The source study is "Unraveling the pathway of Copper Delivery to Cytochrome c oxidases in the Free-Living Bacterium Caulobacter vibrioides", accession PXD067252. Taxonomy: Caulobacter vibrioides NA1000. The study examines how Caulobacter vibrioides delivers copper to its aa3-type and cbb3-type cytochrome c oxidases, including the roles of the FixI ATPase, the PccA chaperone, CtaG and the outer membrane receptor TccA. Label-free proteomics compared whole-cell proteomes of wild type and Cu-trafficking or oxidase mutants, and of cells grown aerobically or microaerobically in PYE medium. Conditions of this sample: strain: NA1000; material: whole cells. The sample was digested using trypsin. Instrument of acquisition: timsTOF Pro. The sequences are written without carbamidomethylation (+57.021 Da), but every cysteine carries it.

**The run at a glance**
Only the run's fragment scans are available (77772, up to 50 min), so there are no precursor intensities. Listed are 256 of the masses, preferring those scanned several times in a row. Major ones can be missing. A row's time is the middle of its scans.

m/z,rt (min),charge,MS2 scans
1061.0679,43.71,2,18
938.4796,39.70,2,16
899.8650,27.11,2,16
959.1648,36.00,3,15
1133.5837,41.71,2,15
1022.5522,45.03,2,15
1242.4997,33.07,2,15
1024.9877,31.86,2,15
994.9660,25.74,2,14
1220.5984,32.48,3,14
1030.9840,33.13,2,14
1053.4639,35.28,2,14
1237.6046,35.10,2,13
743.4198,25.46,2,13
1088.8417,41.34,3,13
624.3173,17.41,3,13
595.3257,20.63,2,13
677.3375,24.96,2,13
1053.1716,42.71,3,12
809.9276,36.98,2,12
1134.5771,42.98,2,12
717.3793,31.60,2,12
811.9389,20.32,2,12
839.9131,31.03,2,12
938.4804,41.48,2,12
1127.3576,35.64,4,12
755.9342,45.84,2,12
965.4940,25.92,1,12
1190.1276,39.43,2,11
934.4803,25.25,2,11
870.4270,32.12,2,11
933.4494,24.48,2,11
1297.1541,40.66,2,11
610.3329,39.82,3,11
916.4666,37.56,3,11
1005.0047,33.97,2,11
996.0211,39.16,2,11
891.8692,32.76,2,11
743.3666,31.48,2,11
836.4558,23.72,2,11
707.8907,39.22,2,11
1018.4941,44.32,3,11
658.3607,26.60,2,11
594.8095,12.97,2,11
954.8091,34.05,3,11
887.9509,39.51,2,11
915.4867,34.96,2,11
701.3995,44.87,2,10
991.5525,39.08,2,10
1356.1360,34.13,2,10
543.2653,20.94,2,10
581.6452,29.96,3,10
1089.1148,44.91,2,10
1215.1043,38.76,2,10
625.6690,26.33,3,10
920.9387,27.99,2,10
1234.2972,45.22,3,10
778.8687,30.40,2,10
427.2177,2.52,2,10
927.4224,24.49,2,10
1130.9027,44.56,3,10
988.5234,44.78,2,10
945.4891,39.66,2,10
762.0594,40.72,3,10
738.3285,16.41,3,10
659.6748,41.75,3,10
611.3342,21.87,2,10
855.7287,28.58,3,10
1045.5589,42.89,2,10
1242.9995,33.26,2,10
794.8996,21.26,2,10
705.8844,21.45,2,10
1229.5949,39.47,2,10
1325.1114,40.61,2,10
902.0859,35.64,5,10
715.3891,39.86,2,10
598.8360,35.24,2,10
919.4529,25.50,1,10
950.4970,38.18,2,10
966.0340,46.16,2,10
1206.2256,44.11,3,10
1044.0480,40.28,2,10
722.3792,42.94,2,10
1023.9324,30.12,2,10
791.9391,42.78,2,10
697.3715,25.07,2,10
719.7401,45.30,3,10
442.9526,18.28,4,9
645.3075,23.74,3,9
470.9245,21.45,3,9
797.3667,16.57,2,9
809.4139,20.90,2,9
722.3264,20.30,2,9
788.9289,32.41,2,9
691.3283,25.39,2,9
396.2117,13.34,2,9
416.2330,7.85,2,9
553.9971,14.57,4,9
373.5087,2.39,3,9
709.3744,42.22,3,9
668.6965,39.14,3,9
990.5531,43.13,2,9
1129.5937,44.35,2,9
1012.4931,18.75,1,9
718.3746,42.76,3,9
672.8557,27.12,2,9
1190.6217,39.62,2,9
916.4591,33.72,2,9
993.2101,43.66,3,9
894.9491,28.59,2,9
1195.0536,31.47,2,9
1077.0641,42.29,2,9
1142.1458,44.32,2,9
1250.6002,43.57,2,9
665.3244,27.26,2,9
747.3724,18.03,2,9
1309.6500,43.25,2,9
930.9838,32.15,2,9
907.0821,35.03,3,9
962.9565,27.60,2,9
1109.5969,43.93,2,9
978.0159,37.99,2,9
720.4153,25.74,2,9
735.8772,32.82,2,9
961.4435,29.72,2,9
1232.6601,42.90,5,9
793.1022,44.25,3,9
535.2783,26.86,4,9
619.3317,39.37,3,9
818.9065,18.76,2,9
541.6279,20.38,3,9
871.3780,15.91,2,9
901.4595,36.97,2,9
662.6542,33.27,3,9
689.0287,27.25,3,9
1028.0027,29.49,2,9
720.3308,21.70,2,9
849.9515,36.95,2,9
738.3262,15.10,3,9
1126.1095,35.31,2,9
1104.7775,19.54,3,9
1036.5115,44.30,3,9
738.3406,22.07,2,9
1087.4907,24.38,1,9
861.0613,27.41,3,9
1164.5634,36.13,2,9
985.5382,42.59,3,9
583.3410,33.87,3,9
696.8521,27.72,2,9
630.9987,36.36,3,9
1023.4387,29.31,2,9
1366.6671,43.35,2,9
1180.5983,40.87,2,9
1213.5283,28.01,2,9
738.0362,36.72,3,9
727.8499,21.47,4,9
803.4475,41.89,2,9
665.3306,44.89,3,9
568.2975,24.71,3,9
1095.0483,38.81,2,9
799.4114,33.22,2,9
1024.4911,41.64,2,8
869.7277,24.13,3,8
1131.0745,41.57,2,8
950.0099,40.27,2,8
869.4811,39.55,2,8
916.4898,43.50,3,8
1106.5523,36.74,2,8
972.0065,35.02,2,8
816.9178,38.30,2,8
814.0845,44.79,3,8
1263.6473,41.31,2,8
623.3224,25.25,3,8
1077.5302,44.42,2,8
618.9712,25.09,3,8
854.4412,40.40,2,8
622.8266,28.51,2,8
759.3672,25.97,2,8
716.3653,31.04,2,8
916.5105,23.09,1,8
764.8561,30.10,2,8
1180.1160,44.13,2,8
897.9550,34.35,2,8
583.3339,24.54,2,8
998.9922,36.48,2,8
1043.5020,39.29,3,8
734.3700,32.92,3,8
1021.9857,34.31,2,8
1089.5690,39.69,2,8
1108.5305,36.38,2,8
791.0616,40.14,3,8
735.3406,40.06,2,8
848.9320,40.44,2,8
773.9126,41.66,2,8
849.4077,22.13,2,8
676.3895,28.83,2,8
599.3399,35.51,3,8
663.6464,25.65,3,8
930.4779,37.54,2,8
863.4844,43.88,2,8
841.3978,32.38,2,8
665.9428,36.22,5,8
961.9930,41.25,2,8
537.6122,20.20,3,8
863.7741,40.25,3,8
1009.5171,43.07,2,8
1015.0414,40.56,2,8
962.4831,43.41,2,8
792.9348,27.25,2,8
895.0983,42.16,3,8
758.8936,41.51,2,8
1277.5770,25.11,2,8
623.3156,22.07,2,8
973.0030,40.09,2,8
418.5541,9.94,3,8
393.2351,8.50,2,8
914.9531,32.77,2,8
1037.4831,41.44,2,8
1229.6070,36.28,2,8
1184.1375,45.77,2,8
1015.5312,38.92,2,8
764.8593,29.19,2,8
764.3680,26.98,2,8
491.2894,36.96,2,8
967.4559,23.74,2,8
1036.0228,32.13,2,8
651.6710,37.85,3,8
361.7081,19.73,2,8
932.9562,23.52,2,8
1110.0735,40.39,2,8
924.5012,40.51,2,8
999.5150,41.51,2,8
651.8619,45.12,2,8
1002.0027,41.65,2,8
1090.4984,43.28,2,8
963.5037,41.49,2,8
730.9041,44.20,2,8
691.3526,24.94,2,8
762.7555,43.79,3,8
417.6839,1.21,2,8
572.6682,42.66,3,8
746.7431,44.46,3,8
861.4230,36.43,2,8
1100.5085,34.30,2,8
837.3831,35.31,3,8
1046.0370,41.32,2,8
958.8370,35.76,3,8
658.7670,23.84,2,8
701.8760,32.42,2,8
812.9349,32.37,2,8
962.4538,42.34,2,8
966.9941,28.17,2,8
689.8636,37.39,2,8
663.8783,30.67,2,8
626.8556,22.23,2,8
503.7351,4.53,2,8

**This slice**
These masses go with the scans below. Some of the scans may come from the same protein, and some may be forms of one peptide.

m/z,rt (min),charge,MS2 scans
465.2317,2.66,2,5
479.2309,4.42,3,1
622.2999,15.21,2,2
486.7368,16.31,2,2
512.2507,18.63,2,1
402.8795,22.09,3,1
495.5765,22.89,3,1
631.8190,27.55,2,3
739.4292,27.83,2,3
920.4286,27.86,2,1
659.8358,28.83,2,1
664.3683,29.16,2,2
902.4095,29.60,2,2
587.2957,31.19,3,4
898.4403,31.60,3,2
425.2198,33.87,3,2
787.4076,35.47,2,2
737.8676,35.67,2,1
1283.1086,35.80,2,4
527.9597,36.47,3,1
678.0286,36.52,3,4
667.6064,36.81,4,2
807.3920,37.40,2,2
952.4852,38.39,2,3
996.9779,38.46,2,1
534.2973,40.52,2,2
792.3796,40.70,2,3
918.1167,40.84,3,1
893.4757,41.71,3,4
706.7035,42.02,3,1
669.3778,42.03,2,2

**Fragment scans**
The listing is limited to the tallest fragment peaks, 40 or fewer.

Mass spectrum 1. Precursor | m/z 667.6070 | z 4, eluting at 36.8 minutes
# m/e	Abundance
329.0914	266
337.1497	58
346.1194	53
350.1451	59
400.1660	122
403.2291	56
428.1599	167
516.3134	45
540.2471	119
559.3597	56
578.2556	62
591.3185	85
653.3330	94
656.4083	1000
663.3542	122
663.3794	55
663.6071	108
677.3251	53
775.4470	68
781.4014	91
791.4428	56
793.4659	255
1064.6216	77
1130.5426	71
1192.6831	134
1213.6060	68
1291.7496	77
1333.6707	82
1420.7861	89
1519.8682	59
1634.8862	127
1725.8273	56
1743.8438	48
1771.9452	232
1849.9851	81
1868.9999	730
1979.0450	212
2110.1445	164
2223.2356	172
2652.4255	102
Assignments: 329.0914: b3-NH3, 346.1194: b3, 350.1451: int(PHD), 428.1599: b4-NH3, 559.3597: y5, 578.2556: int(PHDVE), 591.3185: y17³⁺, 656.4083: y6, 663.3542: prec-NH3⁴⁺, 663.6071: prec-NH3⁴⁺ 13C, 677.3251: int(PHDVEV), 775.4470: y7-H2O, 781.4014: b7-H2O, 793.4659: y7, 1064.6216: y10, 1130.5426: b10-H2O, 1192.6831: y12, 1291.7496: y13, 1420.7861: y14, 1519.8682: y15, 1634.8862: y16, 1743.8438: b17-H2O, 1771.9452: y17, 1868.9999: y18, 1979.0450: y19-H2O, 2110.1445: y20, 2223.2356: y21
Candidate: QGCVILQPHDVEVGAGTLHPATVLR
Reliability: very strong

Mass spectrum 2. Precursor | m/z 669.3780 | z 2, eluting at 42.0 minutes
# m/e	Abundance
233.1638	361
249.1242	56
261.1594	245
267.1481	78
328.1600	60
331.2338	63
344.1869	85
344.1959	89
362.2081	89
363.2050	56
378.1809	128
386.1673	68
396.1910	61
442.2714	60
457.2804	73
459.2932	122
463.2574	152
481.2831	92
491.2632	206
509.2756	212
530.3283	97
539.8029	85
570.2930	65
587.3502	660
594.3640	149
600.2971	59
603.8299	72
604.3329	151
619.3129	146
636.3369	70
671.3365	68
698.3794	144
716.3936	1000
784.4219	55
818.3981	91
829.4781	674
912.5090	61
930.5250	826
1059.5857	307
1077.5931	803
Assignments: 233.1638: a2, 249.1242: int(FT), 261.1594: b2, 328.1600: int(GAQA), 331.2338: y3, 344.1959: int(FTL-H2O), 362.2081: int(FTL), 378.1809: int(FFT-H2O), 386.1673: int(EGAQ), 396.1910: int(FFT), 459.2932: y4, 481.2831: a4, 491.2632: b4-H2O, 509.2756: b4, 530.3283: y5, 587.3502: y6, 603.8299: y11-H2O²⁺, 698.3794: y7-H2O, 716.3936: y7, 829.4781: y8, 912.5090: y9-H2O, 930.5250: y9, 1059.5857: y10-H2O, 1077.5931: y10
Candidate: LFFTLEGAQAIK
Reliability: very strong

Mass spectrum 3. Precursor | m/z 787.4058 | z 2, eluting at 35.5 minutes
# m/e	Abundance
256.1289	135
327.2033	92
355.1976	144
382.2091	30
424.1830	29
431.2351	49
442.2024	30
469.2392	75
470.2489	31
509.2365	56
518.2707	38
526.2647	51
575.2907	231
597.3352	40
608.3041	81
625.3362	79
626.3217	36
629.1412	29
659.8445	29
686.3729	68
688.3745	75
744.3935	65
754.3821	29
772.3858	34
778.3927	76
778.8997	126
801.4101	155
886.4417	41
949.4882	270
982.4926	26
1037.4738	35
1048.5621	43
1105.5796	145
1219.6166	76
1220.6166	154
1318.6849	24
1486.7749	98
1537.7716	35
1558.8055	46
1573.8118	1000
Assignments: 256.1289: b3, 327.2033: a4, 355.1976: b4, 382.2091: int(PAVN), 431.2351: y4, 469.2392: b5, 509.2365: b6-NH3, 518.2707: y5, 526.2647: b6, 575.2907: y6, 597.3352: a7, 608.3041: b7-NH3, 625.3362: b7, 659.8445: y13²⁺, 688.3745: y7, 754.3821: b8-H2O, 772.3858: b8, 778.3927: prec-H2O²⁺, 778.8997: prec-NH3²⁺, 886.4417: b9, 949.4882: y9, 982.4926: b10-NH3, 1048.5621: y10, 1105.5796: y11, 1219.6166: y12, 1318.6849: y13, 1486.7749: y15, 1573.8118: prec
Candidate: SPAVNGVFNLGSGQAR
Reliability: very strong

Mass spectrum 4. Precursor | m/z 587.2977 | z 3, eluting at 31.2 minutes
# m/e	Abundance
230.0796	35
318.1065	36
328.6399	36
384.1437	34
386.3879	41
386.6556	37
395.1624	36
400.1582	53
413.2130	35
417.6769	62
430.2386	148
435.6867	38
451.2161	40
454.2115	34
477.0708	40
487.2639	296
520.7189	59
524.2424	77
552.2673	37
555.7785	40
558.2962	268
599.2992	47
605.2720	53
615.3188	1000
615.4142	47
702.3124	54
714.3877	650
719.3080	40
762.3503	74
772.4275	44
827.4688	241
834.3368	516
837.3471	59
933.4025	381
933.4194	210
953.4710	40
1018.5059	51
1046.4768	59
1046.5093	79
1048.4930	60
Assignments: 413.2130: y4-NH3, 417.6769: b7²⁺, 430.2386: y4, 487.2639: y5, 558.2962: y6, 605.2720: b5, 615.3188: y7, 714.3877: y8, 719.3080: b6, 827.4688: y9, 834.3368: b7, 933.4025: b8, 1046.4768: b9
Candidate: ERDGFNDVIVGAGPSAR
Reliability: very strong

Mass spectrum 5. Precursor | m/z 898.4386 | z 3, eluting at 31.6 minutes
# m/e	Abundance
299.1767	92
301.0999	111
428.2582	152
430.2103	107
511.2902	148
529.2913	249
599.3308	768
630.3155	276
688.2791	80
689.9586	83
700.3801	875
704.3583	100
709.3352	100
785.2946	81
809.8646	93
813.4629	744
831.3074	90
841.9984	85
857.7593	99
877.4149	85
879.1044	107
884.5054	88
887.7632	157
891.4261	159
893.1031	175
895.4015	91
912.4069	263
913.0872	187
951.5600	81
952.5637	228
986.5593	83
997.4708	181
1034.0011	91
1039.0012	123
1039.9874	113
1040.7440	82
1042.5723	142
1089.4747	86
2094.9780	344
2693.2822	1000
Assignments: 428.2582: b4, 511.2902: b5-H2O, 529.2913: b5, 599.3308: y6, 630.3155: y13²⁺, 700.3801: y7, 709.3352: b14-NH3²⁺, 813.4629: y8, 884.5054: y9, 997.4708: b20²⁺, 1039.0012: b21-H2O²⁺, 1042.5723: y11, 2094.9780: b21
Candidate: KDLATFQTNSDGGVGCGTALTPAGQAR
Reliability: strong

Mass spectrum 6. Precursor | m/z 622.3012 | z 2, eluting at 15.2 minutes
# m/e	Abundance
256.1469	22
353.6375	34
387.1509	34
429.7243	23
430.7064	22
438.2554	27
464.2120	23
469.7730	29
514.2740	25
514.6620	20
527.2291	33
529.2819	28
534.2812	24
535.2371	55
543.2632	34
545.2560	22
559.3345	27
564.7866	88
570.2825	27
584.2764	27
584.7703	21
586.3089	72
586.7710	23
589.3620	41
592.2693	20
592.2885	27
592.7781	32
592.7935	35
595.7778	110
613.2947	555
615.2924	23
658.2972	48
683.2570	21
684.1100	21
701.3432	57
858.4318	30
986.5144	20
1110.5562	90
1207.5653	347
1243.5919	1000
Assignments: 535.2371: b8²⁺, 543.2632: b4, 564.7866: y8²⁺, 586.3089: y4, 613.2947: prec-H2O²⁺, 658.2972: b5, 701.3432: y5, 1110.5562: y8-H2O, 1243.5919: prec
Candidate: DRDRDWQPR
Reliability: very strong

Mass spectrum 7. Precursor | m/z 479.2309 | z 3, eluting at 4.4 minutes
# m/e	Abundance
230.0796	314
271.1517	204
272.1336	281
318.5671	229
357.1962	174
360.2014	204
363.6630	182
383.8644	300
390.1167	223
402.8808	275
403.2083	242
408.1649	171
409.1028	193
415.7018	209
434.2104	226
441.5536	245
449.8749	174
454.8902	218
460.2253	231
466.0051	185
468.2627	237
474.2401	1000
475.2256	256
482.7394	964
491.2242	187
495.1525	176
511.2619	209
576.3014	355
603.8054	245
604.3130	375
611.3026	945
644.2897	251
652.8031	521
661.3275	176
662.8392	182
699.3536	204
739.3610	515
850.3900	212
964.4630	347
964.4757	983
Assignments: 230.0796: b3, 271.1517: y2-H2O, 272.1336: y2-NH3, 360.2014: y3, 434.2104: y7²⁺, 460.2253: y13³⁺, 474.2401: y4, 482.7394: y8²⁺, 603.8054: y11²⁺, 611.3026: y5, 652.8031: y12-NH3²⁺, 661.3275: y12²⁺, 739.3610: y6, 850.3900: y7-NH3, 964.4757: y8
Candidate: GGN[Deamidated]GGKPQQHNANR
Reliability: strong

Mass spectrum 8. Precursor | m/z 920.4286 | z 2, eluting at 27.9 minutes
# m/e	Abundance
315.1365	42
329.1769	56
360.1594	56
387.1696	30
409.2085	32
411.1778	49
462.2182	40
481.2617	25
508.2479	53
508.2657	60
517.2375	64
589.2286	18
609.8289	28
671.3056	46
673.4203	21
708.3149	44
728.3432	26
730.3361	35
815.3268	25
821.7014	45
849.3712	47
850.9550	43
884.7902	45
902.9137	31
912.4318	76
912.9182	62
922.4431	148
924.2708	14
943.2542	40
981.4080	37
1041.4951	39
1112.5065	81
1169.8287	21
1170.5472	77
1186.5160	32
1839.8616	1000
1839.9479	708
Assignments: 508.2479: b4, 671.3056: b5, 728.3432: b6, 1112.5065: y10
Candidate: FFNVYGPNEDHKGGMK
Reliability: weak

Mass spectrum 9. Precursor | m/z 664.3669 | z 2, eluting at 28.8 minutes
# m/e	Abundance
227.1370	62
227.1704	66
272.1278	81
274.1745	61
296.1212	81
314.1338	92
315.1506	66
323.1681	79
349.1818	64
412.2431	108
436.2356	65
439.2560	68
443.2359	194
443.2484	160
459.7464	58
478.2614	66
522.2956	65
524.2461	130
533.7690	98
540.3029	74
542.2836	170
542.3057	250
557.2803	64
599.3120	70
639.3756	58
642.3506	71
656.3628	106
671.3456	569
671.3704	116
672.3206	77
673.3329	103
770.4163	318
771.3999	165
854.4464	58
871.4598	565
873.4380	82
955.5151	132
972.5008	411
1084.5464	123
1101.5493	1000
Assignments: 436.2356: y8²⁺, 439.2560: b4-H2O, 443.2359: y4, 540.3029: b5-H2O, 542.3057: y5, 599.3120: y11-NH3²⁺, 639.3756: b6-H2O, 671.3456: y6, 770.4163: y7, 854.4464: y8-NH3, 871.4598: y8, 972.5008: y9, 1101.5493: y10
Candidate: LIETTVEVNT[Dehydrated]AR
Reliability: strong

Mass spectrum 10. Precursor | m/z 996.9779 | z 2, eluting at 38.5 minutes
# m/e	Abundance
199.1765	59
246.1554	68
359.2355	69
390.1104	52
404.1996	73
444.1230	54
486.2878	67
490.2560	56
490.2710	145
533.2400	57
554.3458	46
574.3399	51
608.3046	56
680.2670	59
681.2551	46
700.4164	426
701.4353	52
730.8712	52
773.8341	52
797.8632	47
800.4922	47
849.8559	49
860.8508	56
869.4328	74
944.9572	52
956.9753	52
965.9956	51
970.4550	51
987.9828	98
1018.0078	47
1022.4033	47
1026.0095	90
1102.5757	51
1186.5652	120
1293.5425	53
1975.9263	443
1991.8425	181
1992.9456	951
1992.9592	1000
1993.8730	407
Assignments: 246.1554: y2, 359.2355: y3, 404.1996: b3, 490.2710: y4, 533.2400: b4, 700.4164: y6, 730.8712: y12²⁺, 987.9828: prec-H2O²⁺, 1293.5425: b10, 1992.9456: prec
Candidate: QQFEQM[Oxidation]EEQVPLMLAR
Reliability: strong

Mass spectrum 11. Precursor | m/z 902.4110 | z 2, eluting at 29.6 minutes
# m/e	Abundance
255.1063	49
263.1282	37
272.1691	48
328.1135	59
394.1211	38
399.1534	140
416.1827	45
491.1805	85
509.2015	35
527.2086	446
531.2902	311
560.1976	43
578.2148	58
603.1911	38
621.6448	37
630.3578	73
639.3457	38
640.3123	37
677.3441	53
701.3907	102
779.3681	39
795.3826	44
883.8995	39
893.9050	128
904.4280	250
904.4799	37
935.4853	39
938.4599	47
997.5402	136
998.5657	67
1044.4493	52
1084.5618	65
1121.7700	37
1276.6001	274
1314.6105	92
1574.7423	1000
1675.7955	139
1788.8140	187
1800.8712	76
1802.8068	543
Assignments: none made
Candidate: unknown

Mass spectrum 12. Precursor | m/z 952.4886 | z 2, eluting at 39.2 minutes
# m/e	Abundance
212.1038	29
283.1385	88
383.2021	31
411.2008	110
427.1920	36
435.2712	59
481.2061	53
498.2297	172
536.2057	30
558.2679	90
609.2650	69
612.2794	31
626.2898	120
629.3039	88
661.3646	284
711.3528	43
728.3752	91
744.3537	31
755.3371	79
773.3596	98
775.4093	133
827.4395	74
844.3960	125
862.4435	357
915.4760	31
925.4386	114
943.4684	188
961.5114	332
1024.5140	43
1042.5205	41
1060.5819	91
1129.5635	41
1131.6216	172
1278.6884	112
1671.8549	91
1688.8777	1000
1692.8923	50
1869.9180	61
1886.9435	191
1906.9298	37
Assignments: 212.1038: int(NP), 283.1385: int(PNA), 411.2008: int(PNAQ), 427.1920: b4, 435.2712: y3, 481.2061: b5-NH3, 498.2297: b5, 558.2679: int(PNAQF), 609.2650: b6-NH3, 626.2898: b6, 629.3039: int(PNAQFA), 661.3646: y5, 773.3596: b7, 775.4093: y6, 844.3960: b8, 862.4435: y7, 943.4684: b9, 961.5114: y8, 1024.5140: b10-H2O, 1042.5205: b10, 1060.5819: y9, 1129.5635: b11, 1131.6216: y10, 1278.6884: y11, 1671.8549: y15-NH3, 1688.8777: y15
Candidate: TNPNAQFAVVSNPEFLR
Reliability: very strong

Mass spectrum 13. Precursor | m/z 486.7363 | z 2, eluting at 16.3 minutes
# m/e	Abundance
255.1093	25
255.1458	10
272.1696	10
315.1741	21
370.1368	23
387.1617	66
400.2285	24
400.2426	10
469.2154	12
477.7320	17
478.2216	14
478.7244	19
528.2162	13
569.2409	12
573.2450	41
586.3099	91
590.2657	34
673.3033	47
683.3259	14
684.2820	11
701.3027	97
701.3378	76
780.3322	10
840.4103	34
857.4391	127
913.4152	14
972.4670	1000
Compared with scan 6, this peptide measures about 271.13 Da lighter. Shared peaks include scan 6's y4 and y5. Shifted by that mass: scan 6's b5 to 387.1617 (b3 here).
Assignments: 255.1093: b2-NH3, 255.1458: y2-NH3, 272.1696: y2, 370.1368: b3-NH3, 387.1617: b3, 400.2285: y3, 477.7320: prec-H2O²⁺, 478.2216: prec-NH3²⁺, 573.2450: b4, 586.3099: y4, 673.3033: a5, 683.3259: y5-H2O, 684.2820: b5-NH3, 701.3027: b5, 701.3378: y5, 780.3322: b6-H2O, 840.4103: y6-NH3, 857.4391: y6, 972.4670: prec
Candidate: DRDWQPR
Reliability: very strong

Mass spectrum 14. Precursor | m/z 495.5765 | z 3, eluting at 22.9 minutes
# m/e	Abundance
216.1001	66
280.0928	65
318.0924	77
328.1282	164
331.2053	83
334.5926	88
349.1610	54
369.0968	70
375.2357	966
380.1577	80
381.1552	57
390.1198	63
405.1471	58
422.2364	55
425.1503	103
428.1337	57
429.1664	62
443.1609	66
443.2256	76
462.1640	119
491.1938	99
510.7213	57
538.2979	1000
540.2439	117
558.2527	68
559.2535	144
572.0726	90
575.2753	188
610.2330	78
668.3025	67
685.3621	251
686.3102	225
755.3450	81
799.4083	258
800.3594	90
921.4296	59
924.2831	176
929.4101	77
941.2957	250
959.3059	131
Assignments: 375.2357: y3, 443.2256: b4, 538.2979: y4, 540.2439: b5-H2O, 558.2527: b5, 668.3025: b6-H2O, 685.3621: y5, 686.3102: b6, 799.4083: y6, 800.3594: b7, 929.4101: b8-H2O
Candidate: KQDADQNFYTVR
Reliability: very strong

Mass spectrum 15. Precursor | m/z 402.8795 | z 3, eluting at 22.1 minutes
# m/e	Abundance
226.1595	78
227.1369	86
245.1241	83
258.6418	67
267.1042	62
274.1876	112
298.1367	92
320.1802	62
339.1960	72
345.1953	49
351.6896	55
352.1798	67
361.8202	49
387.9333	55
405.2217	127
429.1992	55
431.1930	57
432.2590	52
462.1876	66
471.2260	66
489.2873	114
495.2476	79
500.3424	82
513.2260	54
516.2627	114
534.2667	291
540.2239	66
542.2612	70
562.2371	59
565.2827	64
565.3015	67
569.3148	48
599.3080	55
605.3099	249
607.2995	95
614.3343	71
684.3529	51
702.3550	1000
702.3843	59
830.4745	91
Assignments: 274.1876: y2, 298.1367: int(PAE), 351.6896: y6²⁺, 405.2217: y3, 431.1930: int(AEMV), 516.2627: y4-H2O, 534.2667: y4, 605.3099: y5, 684.3529: y6-H2O, 702.3550: y6
Candidate: NVYKPAEMVR
Reliability: very strong

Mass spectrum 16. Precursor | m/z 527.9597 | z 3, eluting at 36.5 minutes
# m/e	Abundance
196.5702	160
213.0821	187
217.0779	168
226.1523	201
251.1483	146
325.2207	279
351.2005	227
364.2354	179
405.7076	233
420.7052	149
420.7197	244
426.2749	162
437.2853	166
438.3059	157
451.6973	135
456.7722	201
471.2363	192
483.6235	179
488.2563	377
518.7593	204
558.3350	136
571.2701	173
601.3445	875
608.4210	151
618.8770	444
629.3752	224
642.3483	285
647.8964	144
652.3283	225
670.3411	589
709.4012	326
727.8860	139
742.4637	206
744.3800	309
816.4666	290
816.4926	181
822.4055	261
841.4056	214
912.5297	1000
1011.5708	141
Assignments: 217.0779: a2, 251.1483: int(LH), 325.2207: int(PKV), 351.2005: y3, 364.2354: int(ILH), 456.7722: y8²⁺, 471.2363: y4-NH3, 488.2563: y4, 571.2701: b5, 601.3445: y5, 618.8770: y11²⁺, 642.3483: a6, 652.3283: b6-H2O, 670.3411: b6, 709.4012: int(PTILHF), 912.5297: y8
Candidate: DETPKVPTILHFGK
Reliability: strong

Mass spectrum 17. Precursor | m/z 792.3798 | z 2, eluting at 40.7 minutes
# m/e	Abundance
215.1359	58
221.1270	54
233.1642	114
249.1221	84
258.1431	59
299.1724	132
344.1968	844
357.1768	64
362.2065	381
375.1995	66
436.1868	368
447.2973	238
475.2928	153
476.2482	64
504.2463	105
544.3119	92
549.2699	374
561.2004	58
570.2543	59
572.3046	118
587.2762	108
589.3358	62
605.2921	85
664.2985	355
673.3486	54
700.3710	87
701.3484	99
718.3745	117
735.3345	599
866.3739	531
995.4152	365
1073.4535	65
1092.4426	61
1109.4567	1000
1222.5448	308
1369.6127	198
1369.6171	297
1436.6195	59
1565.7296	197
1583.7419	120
Assignments: 215.1359: b2, 221.1270: int(TF-CO), 249.1221: int(TF), 258.1431: y2-H2O, 344.1968: b3-H2O, 357.1768: int(INE), 362.2065: b3, 375.1995: int(FIN), 436.1868: y3, 447.2973: a4, 475.2928: b4, 476.2482: int(TFIN), 504.2463: int(FINE), 549.2699: y4, 572.3046: b5-NH3, 589.3358: b5, 664.2985: y5, 700.3710: b6-H2O, 701.3484: b6-NH3, 718.3745: b6, 735.3345: y6, 866.3739: y7, 995.4152: y8, 1092.4426: y9-NH3, 1109.4567: y9, 1222.5448: y10, 1369.6127: y11, 1583.7419: prec
Candidate: ITFINEMADLCEK
Reliability: very strong

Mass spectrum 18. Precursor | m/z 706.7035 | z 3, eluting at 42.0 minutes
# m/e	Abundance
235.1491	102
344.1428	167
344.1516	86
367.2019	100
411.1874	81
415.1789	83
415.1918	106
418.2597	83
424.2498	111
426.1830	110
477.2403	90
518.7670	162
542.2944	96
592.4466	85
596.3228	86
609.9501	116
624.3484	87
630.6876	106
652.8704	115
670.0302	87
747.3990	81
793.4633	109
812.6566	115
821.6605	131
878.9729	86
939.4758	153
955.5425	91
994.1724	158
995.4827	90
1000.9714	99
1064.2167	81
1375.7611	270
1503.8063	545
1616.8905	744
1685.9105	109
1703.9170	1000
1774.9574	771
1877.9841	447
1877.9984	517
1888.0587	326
Assignments: 344.1428: b3, 415.1789: b4, 477.2403: y4, 542.2944: b10²⁺, 596.3228: y10²⁺, 652.8704: y11²⁺, 878.9729: y16-H2O²⁺, 1375.7611: y12, 1503.8063: y13, 1616.8905: y14, 1685.9105: y15-H2O, 1703.9170: y15, 1774.9574: y16, 1888.0587: y17
Candidate: DDLASLQALRPLNAYGWSK
Reliability: very strong

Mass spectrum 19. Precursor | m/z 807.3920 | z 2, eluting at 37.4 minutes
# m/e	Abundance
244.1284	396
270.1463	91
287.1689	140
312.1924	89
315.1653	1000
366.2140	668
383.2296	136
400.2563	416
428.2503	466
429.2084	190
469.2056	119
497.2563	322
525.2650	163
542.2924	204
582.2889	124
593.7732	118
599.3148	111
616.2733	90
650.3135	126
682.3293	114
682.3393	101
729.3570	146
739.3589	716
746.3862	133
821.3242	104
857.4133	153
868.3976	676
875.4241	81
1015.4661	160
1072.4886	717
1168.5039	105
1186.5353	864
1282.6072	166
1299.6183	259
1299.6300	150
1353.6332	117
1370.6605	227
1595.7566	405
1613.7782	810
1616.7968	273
Assignments: none made
Candidate: no confident match

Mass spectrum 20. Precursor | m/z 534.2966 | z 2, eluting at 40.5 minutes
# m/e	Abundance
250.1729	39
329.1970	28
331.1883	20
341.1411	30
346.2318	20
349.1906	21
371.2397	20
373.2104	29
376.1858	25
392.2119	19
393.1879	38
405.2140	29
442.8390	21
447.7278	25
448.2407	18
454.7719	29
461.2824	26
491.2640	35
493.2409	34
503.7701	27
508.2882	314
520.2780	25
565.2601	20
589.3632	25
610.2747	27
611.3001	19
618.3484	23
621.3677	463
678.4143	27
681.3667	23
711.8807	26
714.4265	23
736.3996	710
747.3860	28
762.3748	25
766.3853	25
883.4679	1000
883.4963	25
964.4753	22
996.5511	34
Assignments: 376.1858: int(LFD), 491.2640: y4-NH3, 508.2882: y4, 621.3677: y5, 736.3996: y6, 883.4679: y7, 996.5511: y8
Candidate: ALFDIYAVR
Reliability: very strong

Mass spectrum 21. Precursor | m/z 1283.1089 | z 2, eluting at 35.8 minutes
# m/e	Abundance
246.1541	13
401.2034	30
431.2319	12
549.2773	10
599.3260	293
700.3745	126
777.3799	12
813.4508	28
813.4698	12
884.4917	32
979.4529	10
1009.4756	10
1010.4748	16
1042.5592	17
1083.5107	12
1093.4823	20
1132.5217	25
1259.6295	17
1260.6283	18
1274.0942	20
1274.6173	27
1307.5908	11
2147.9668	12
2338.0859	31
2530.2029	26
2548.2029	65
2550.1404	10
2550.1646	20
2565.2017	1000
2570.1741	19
Compared with scan 5, the neutral mass is about 128.09 Da lighter. Recurring here: scan 5's y6, y7, y8, y9 and y11. Moved by the same mass: that scan's b5 to 401.2034 (b4 here).
Assignments: 246.1541: y2, 401.2034: b4, 431.2319: y4, 599.3260: y6, 700.3745: y7, 777.3799: b7, 813.4508: y8, 884.4917: y9, 1009.4756: y21²⁺, 1042.5592: y11, 1093.4823: b10, 1259.6295: y13, 1260.6283: y13 13C, 1274.0942: prec-H2O²⁺, 2147.9668: y22-NH3, 2565.2017: prec
Candidate: DLATFQTNSDGGVGCGTALTPAGQAR
Reliability: strong

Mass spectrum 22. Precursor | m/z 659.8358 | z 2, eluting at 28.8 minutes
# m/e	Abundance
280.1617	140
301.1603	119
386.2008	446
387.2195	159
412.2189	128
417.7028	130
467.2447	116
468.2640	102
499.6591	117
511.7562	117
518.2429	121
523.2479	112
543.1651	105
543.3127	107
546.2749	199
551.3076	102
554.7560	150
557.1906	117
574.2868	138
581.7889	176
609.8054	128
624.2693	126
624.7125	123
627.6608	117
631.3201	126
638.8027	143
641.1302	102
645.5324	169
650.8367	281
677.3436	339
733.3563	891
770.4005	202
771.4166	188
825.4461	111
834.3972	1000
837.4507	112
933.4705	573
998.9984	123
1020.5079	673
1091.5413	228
Assignments: 386.2008: b5, 417.7028: y8²⁺, 467.2447: y9²⁺, 546.2749: y11²⁺, 581.7889: y12²⁺, 631.3201: y13²⁺, 650.8367: prec-H2O²⁺, 733.3563: y7, 770.4005: y8-CH4SO, 834.3972: y8, 933.4705: y9, 1020.5079: y10, 1091.5413: y11
Candidate: GVAASVTGPLM[Oxidation]GDK
Reliability: very strong

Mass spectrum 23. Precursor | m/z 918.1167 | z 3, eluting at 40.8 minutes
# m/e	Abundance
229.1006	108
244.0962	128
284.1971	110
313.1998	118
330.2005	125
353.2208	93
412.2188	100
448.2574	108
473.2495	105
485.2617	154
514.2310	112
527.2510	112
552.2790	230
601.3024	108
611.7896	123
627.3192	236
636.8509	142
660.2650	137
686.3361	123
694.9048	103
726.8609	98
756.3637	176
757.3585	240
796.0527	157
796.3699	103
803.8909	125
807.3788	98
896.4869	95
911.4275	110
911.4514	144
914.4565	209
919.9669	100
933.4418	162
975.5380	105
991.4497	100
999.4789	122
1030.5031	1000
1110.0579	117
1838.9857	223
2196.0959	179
Assignments: 284.1971: int(AVI), 514.2310: b5, 627.3192: b6, 756.3637: b7, 933.4418: y9, 1030.5031: y10
Candidate: DPMAVIEPEASPLTAEAPAGEGSPM[Oxidation]LR
Reliability: weak

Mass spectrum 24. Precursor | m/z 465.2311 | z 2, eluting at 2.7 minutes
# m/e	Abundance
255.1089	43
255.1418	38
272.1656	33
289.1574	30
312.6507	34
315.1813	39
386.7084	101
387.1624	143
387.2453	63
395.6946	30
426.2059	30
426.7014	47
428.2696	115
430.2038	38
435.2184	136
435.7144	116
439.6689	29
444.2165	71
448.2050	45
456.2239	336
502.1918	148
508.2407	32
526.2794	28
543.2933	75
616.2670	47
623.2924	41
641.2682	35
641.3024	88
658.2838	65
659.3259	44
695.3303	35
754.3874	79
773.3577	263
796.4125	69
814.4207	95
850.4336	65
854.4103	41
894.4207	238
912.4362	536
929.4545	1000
Assignments: 255.1089: b2-NH3, 255.1418: y2-NH3, 272.1656: y2, 387.1624: b3, 428.2696: y3, 456.2239: prec-H2O²⁺, 502.1918: b4, 543.2933: y4, 641.2682: b5-NH3, 641.3024: y5-NH3, 658.2838: b5, 796.4125: y6-H2O, 814.4207: y6
Candidate: DRDDRPR
Reliability: very strong

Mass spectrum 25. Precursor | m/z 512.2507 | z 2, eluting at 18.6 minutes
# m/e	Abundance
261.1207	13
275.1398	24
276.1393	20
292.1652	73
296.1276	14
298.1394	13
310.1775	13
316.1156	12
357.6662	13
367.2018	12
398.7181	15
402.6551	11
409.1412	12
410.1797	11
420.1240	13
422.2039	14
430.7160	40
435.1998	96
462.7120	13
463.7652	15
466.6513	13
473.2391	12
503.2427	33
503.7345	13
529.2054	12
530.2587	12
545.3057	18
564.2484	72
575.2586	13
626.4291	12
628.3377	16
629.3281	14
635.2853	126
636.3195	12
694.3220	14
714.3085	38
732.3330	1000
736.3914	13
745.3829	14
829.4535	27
Assignments: 275.1398: b2-NH3, 292.1652: b2, 298.1394: int(PAE), 357.6662: y6-H2O²⁺, 422.2039: y7-NH3²⁺, 430.7160: y7²⁺, 435.1998: y3, 503.2427: prec-H2O²⁺, 503.7345: prec-NH3²⁺, 564.2484: y4, 635.2853: y5, 732.3330: y6
Candidate: YKPAEMER
Reliability: very strong

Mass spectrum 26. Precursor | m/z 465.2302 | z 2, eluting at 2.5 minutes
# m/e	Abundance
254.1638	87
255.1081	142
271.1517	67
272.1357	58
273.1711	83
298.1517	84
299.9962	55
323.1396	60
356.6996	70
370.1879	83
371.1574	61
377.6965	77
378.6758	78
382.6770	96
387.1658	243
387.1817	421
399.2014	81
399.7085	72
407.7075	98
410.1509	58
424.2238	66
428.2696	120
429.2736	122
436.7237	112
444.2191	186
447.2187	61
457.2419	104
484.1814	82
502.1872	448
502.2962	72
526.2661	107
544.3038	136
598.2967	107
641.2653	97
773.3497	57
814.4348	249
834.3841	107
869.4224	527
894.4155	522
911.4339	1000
The same precursor as scan 24 and at about the same time. Recurring here: that scan's b3, b4, y3 and y6.
Assignments: 254.1638: y2-H2O, 255.1081: b2-NH3, 272.1357: b2, 387.1658: b3, 399.2014: y6-NH3²⁺, 428.2696: y3, 484.1814: b4-H2O, 502.1872: b4, 526.2661: y4-NH3, 641.2653: b5-NH3, 814.4348: y6
Candidate: DRDDRPR
Reliability: very strong

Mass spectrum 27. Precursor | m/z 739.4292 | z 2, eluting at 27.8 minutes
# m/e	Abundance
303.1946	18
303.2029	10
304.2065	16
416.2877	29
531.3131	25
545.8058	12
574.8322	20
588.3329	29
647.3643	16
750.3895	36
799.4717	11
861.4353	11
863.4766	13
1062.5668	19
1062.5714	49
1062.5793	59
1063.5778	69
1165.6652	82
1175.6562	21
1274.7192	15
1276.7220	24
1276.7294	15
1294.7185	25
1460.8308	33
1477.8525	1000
Assignments: 303.2029: y3, 416.2877: y4, 531.3131: y5, 574.8322: y11-NH3²⁺, 588.3329: b11²⁺, 647.3643: y12²⁺, 1062.5668: b10, 1165.6652: y11, 1175.6562: b11, 1274.7192: b12, 1477.8525: prec
Candidate: AIQPNRPVADIVGK
Reliability: strong

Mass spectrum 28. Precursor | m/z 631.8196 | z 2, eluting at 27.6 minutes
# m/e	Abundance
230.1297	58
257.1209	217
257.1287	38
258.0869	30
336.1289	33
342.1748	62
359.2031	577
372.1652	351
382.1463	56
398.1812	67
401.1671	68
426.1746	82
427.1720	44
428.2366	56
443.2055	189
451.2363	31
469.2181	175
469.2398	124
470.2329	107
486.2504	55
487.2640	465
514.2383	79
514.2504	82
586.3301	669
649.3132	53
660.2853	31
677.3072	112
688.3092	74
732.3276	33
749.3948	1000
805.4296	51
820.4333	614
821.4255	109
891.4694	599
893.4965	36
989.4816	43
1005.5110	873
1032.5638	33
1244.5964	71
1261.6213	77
Assignments: 230.1297: a2, 342.1748: y3-NH3, 359.2031: y3, 372.1652: b3, 426.1746: b4-NH3, 443.2055: b4, 470.2329: y4-NH3, 487.2640: y4, 514.2383: b5, 586.3301: y5, 649.3132: a6, 660.2853: b6-NH3, 677.3072: b6, 749.3948: y6, 820.4333: y7, 891.4694: y8, 1005.5110: y9
Candidate: AWNAAYVQPSR
Reliability: very strong

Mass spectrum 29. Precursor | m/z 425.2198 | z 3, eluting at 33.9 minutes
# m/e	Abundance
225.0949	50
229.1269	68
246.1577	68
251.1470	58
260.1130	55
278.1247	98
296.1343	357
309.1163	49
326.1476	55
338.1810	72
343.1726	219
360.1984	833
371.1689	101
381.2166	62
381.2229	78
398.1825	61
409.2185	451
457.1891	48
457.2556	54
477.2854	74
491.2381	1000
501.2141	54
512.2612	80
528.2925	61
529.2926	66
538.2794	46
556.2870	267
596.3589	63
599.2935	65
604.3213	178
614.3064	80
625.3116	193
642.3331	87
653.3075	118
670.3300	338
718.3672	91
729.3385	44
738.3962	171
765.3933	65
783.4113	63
Assignments: 229.1269: y2-NH3, 246.1577: y2, 278.1247: b3-H2O, 296.1343: b3, 338.1810: int(SHL), 343.1726: y3-NH3, 360.1984: y3, 381.2229: a4, 409.2185: b4, 491.2381: y4, 512.2612: int(HLFN), 528.2925: a5, 538.2794: b5-H2O, 556.2870: b5, 604.3213: y5, 642.3331: a6, 653.3075: b6-NH3, 670.3300: b6, 718.3672: y6, 783.4113: b7
Candidate: ASHLFNLMNAR
Reliability: very strong

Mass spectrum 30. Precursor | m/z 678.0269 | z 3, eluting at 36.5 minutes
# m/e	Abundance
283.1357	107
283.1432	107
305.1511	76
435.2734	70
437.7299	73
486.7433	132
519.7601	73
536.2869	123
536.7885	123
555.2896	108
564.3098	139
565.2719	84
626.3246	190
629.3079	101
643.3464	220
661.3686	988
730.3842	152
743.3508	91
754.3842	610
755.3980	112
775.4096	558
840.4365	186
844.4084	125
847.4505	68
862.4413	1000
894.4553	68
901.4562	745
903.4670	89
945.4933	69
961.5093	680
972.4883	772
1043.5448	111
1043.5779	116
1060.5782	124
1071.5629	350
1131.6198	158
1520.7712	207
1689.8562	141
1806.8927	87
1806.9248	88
Against scan 12, this peptide measures about 128.10 Da heavier. Shared peaks include that scan's y3, y5, y6, y7, y8, y9 and y10. Shifted by that mass: that scan's b4 to 555.2896 (b5 here), b5 to 626.3246 (b6 here), b6 to 754.3842 (b7 here), b7 to 901.4562 (b8 here), b8 to 972.4883 (b9 here).
Assignments: 305.1511: b6-NH3²⁺, 435.2734: y3, 486.7433: b9²⁺, 536.2869: b10²⁺, 536.7885: b10²⁺ 13C, 555.2896: b5, 564.3098: y4, 626.3246: b6, 629.3079: int(PNAQFA), 643.3464: y5-H2O, 661.3686: y5, 730.3842: y13-H2O²⁺, 754.3842: b7, 775.4096: y6, 862.4413: y7, 901.4562: b8, 961.5093: y8, 972.4883: b9, 1043.5448: y9-NH3, 1060.5782: y9, 1071.5629: b10, 1131.6198: y10
Candidate: KTNPNAQFAVVSNPEFLR
Reliability: very strong

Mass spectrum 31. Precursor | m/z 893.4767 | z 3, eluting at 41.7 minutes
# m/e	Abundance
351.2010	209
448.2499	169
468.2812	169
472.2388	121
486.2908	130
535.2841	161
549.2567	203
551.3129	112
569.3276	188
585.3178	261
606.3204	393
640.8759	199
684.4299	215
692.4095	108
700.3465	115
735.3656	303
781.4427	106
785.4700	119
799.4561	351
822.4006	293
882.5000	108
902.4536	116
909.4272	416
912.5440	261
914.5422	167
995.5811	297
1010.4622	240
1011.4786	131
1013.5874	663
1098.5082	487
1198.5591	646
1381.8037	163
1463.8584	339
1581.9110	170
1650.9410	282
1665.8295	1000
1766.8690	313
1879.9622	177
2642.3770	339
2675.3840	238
Assignments: 448.2499: y4, 468.2812: int(PGLTV), 472.2388: b4, 535.2841: y5, 549.2567: y11²⁺, 569.3276: int(PGLTVT), 585.3178: b5, 606.3204: y6, 640.8759: b12²⁺, 735.3656: y7, 781.4427: b7-H2O, 799.4561: b7, 822.4006: y8, 909.4272: y9, 912.5440: b8, 995.5811: b9-H2O, 1010.4622: y10, 1013.5874: b9, 1198.5591: y12, 1381.8037: b13, 1581.9110: b15, 1650.9410: b16-H2O, 1665.8295: y17, 1766.8690: y18, 1879.9622: y19
Candidate: DIKDLTILTPGLTVTSTSSEASTTAR
Reliability: very strong

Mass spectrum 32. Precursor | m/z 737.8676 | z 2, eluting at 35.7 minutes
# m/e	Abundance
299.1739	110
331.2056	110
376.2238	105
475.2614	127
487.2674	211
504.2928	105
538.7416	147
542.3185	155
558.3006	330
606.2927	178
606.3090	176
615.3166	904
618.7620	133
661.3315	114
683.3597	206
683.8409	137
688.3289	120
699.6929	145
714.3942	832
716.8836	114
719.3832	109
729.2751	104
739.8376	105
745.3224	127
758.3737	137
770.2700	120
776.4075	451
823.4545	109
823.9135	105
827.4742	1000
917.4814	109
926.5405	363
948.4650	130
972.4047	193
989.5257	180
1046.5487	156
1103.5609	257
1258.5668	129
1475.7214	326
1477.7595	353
Against scan 4, the neutral mass is about 285.15 Da lighter. Recurring here: that scan's y5, y6, y7, y8 and y9.
Assignments: 487.2674: y5, 558.3006: y6, 615.3166: y7, 714.3942: y8, 827.4742: y9, 926.5405: y10
Candidate: DGFNDVIVGAGPSAR
Reliability: strong

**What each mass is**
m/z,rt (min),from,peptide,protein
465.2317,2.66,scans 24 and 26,DRDDRPR,DUF4167 domain-containing protein (A0A0H3C6N5)
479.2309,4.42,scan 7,GGN[Deamidated]GGKPQQHNANR,DUF4167 domain-containing protein (A0A0H3C6N5)
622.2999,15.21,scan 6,DRDRDWQPR,DUF4167 domain-containing protein (A0A0H3C6N5)
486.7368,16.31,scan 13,DRDWQPR,DUF4167 domain-containing protein (A0A0H3C6N5)
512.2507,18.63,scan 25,YKPAEMER,UDP-glucose 6-dehydrogenase (A0A0H3C951)
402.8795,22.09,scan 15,NVYKPAEMVR,a variant or close relative of UDP-glucose 6-dehydrogenase (A0A0H3C951)
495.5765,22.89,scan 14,KQDADQNFYTVR,TonB-dependent receptor (A0A0H3CDA5)
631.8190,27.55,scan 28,AWNAAYVQPSR,glyQ
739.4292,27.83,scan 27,AIQPNRPVADIVGK,DUF4167 domain-containing protein (A0A0H3C6N5)
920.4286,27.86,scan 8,FFNVYGPNEDHKGGMK (uncertain),"hldD, if the peptide is right"
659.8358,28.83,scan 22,GVAASVTGPLM[Oxidation]GDK,TonB-dependent receptor (A0A0H3CDA5)
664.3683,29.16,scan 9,LIETTVEVNT[Dehydrated]AR,UDP-glucose 6-dehydrogenase (A0A0H3C951)
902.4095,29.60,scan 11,unassigned,-
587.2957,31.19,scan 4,ERDGFNDVIVGAGPSAR,TonB-dependent receptor (A0A0H3CDA5)
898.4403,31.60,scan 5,KDLATFQTNSDGGVGCGTALTPAGQAR,TonB-dependent receptor (A0A0H3CDA5)
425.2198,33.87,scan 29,ASHLFNLMNAR,glyQ
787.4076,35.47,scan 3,SPAVNGVFNLGSGQAR,hldD
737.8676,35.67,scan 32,DGFNDVIVGAGPSAR,TonB-dependent receptor (A0A0H3CDA5)
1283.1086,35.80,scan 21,DLATFQTNSDGGVGCGTALTPAGQAR,TonB-dependent receptor (A0A0H3CDA5)
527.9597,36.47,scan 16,DETPKVPTILHFGK,Carboxymethylenebutenolidase (A0A0H3C5K6)
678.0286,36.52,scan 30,KTNPNAQFAVVSNPEFLR,UDP-glucose 6-dehydrogenase (A0A0H3C951)
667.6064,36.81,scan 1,QGCVILQPHDVEVGAGTLHPATVLR,glyQ
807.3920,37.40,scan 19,unassigned,-
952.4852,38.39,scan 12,TNPNAQFAVVSNPEFLR,UDP-glucose 6-dehydrogenase (A0A0H3C951)
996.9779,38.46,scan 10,QQFEQM[Oxidation]EEQVPLMLAR,glyQ
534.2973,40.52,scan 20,ALFDIYAVR,hldD
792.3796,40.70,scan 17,ITFINEMADLCEK,UDP-glucose 6-dehydrogenase (A0A0H3C951)
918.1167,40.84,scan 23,DPMAVIEPEASPLTAEAPAGEGSPM[Oxidation]LR (uncertain),"DUF4167 domain-containing protein (A0A0H3C6N5), if the peptide is right"
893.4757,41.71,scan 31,DIKDLTILTPGLTVTSTSSEASTTAR,TonB-dependent receptor (A0A0H3CDA5)
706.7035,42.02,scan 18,DDLASLQALRPLNAYGWSK,hldD
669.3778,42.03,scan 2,LFFTLEGAQAIK,UDP-glucose 6-dehydrogenase (A0A0H3C951)

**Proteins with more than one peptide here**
- Scans 1, 10, 28 and 29: 4 peptides of Glycine--tRNA ligase alpha subunit (glyQ, B8H516). These scans cover residues 23-47, 53-63, 223-238 and 256-266 of its 299 residues.
- Scans 2, 9, 12, 15, 17, 25 and 30: 7 peptides of UDP-glucose 6-dehydrogenase (CCNA_02464, A0A0H3C951) or of its close relatives.
- Scans 3, 18 and 20: 3 peptides of ADP-L-glycero-D-manno-heptose-6-epimerase (hldD, A0A0H3C831). These scans cover residues 135-162 and 244-259 of its 333 residues. Scan 8 may belong here too.
- Scans 4, 5, 14, 21, 22, 31 and 32: 7 peptides of TonB-dependent receptor (CCNA_03444, A0A0H3CDA5). These scans cover residues 71-96, 184-197, 208-236 and 481-507 of its 837 residues.
- Scans 6, 7, 13, 24, 26 and 27: 5 peptides of DUF4167 domain-containing protein (CCNA_00920, A0A0H3C6N5). These scans cover residues 17-30, 85-98, 181-187 and 263-271 of its 370 residues. Scan 23 may belong here too.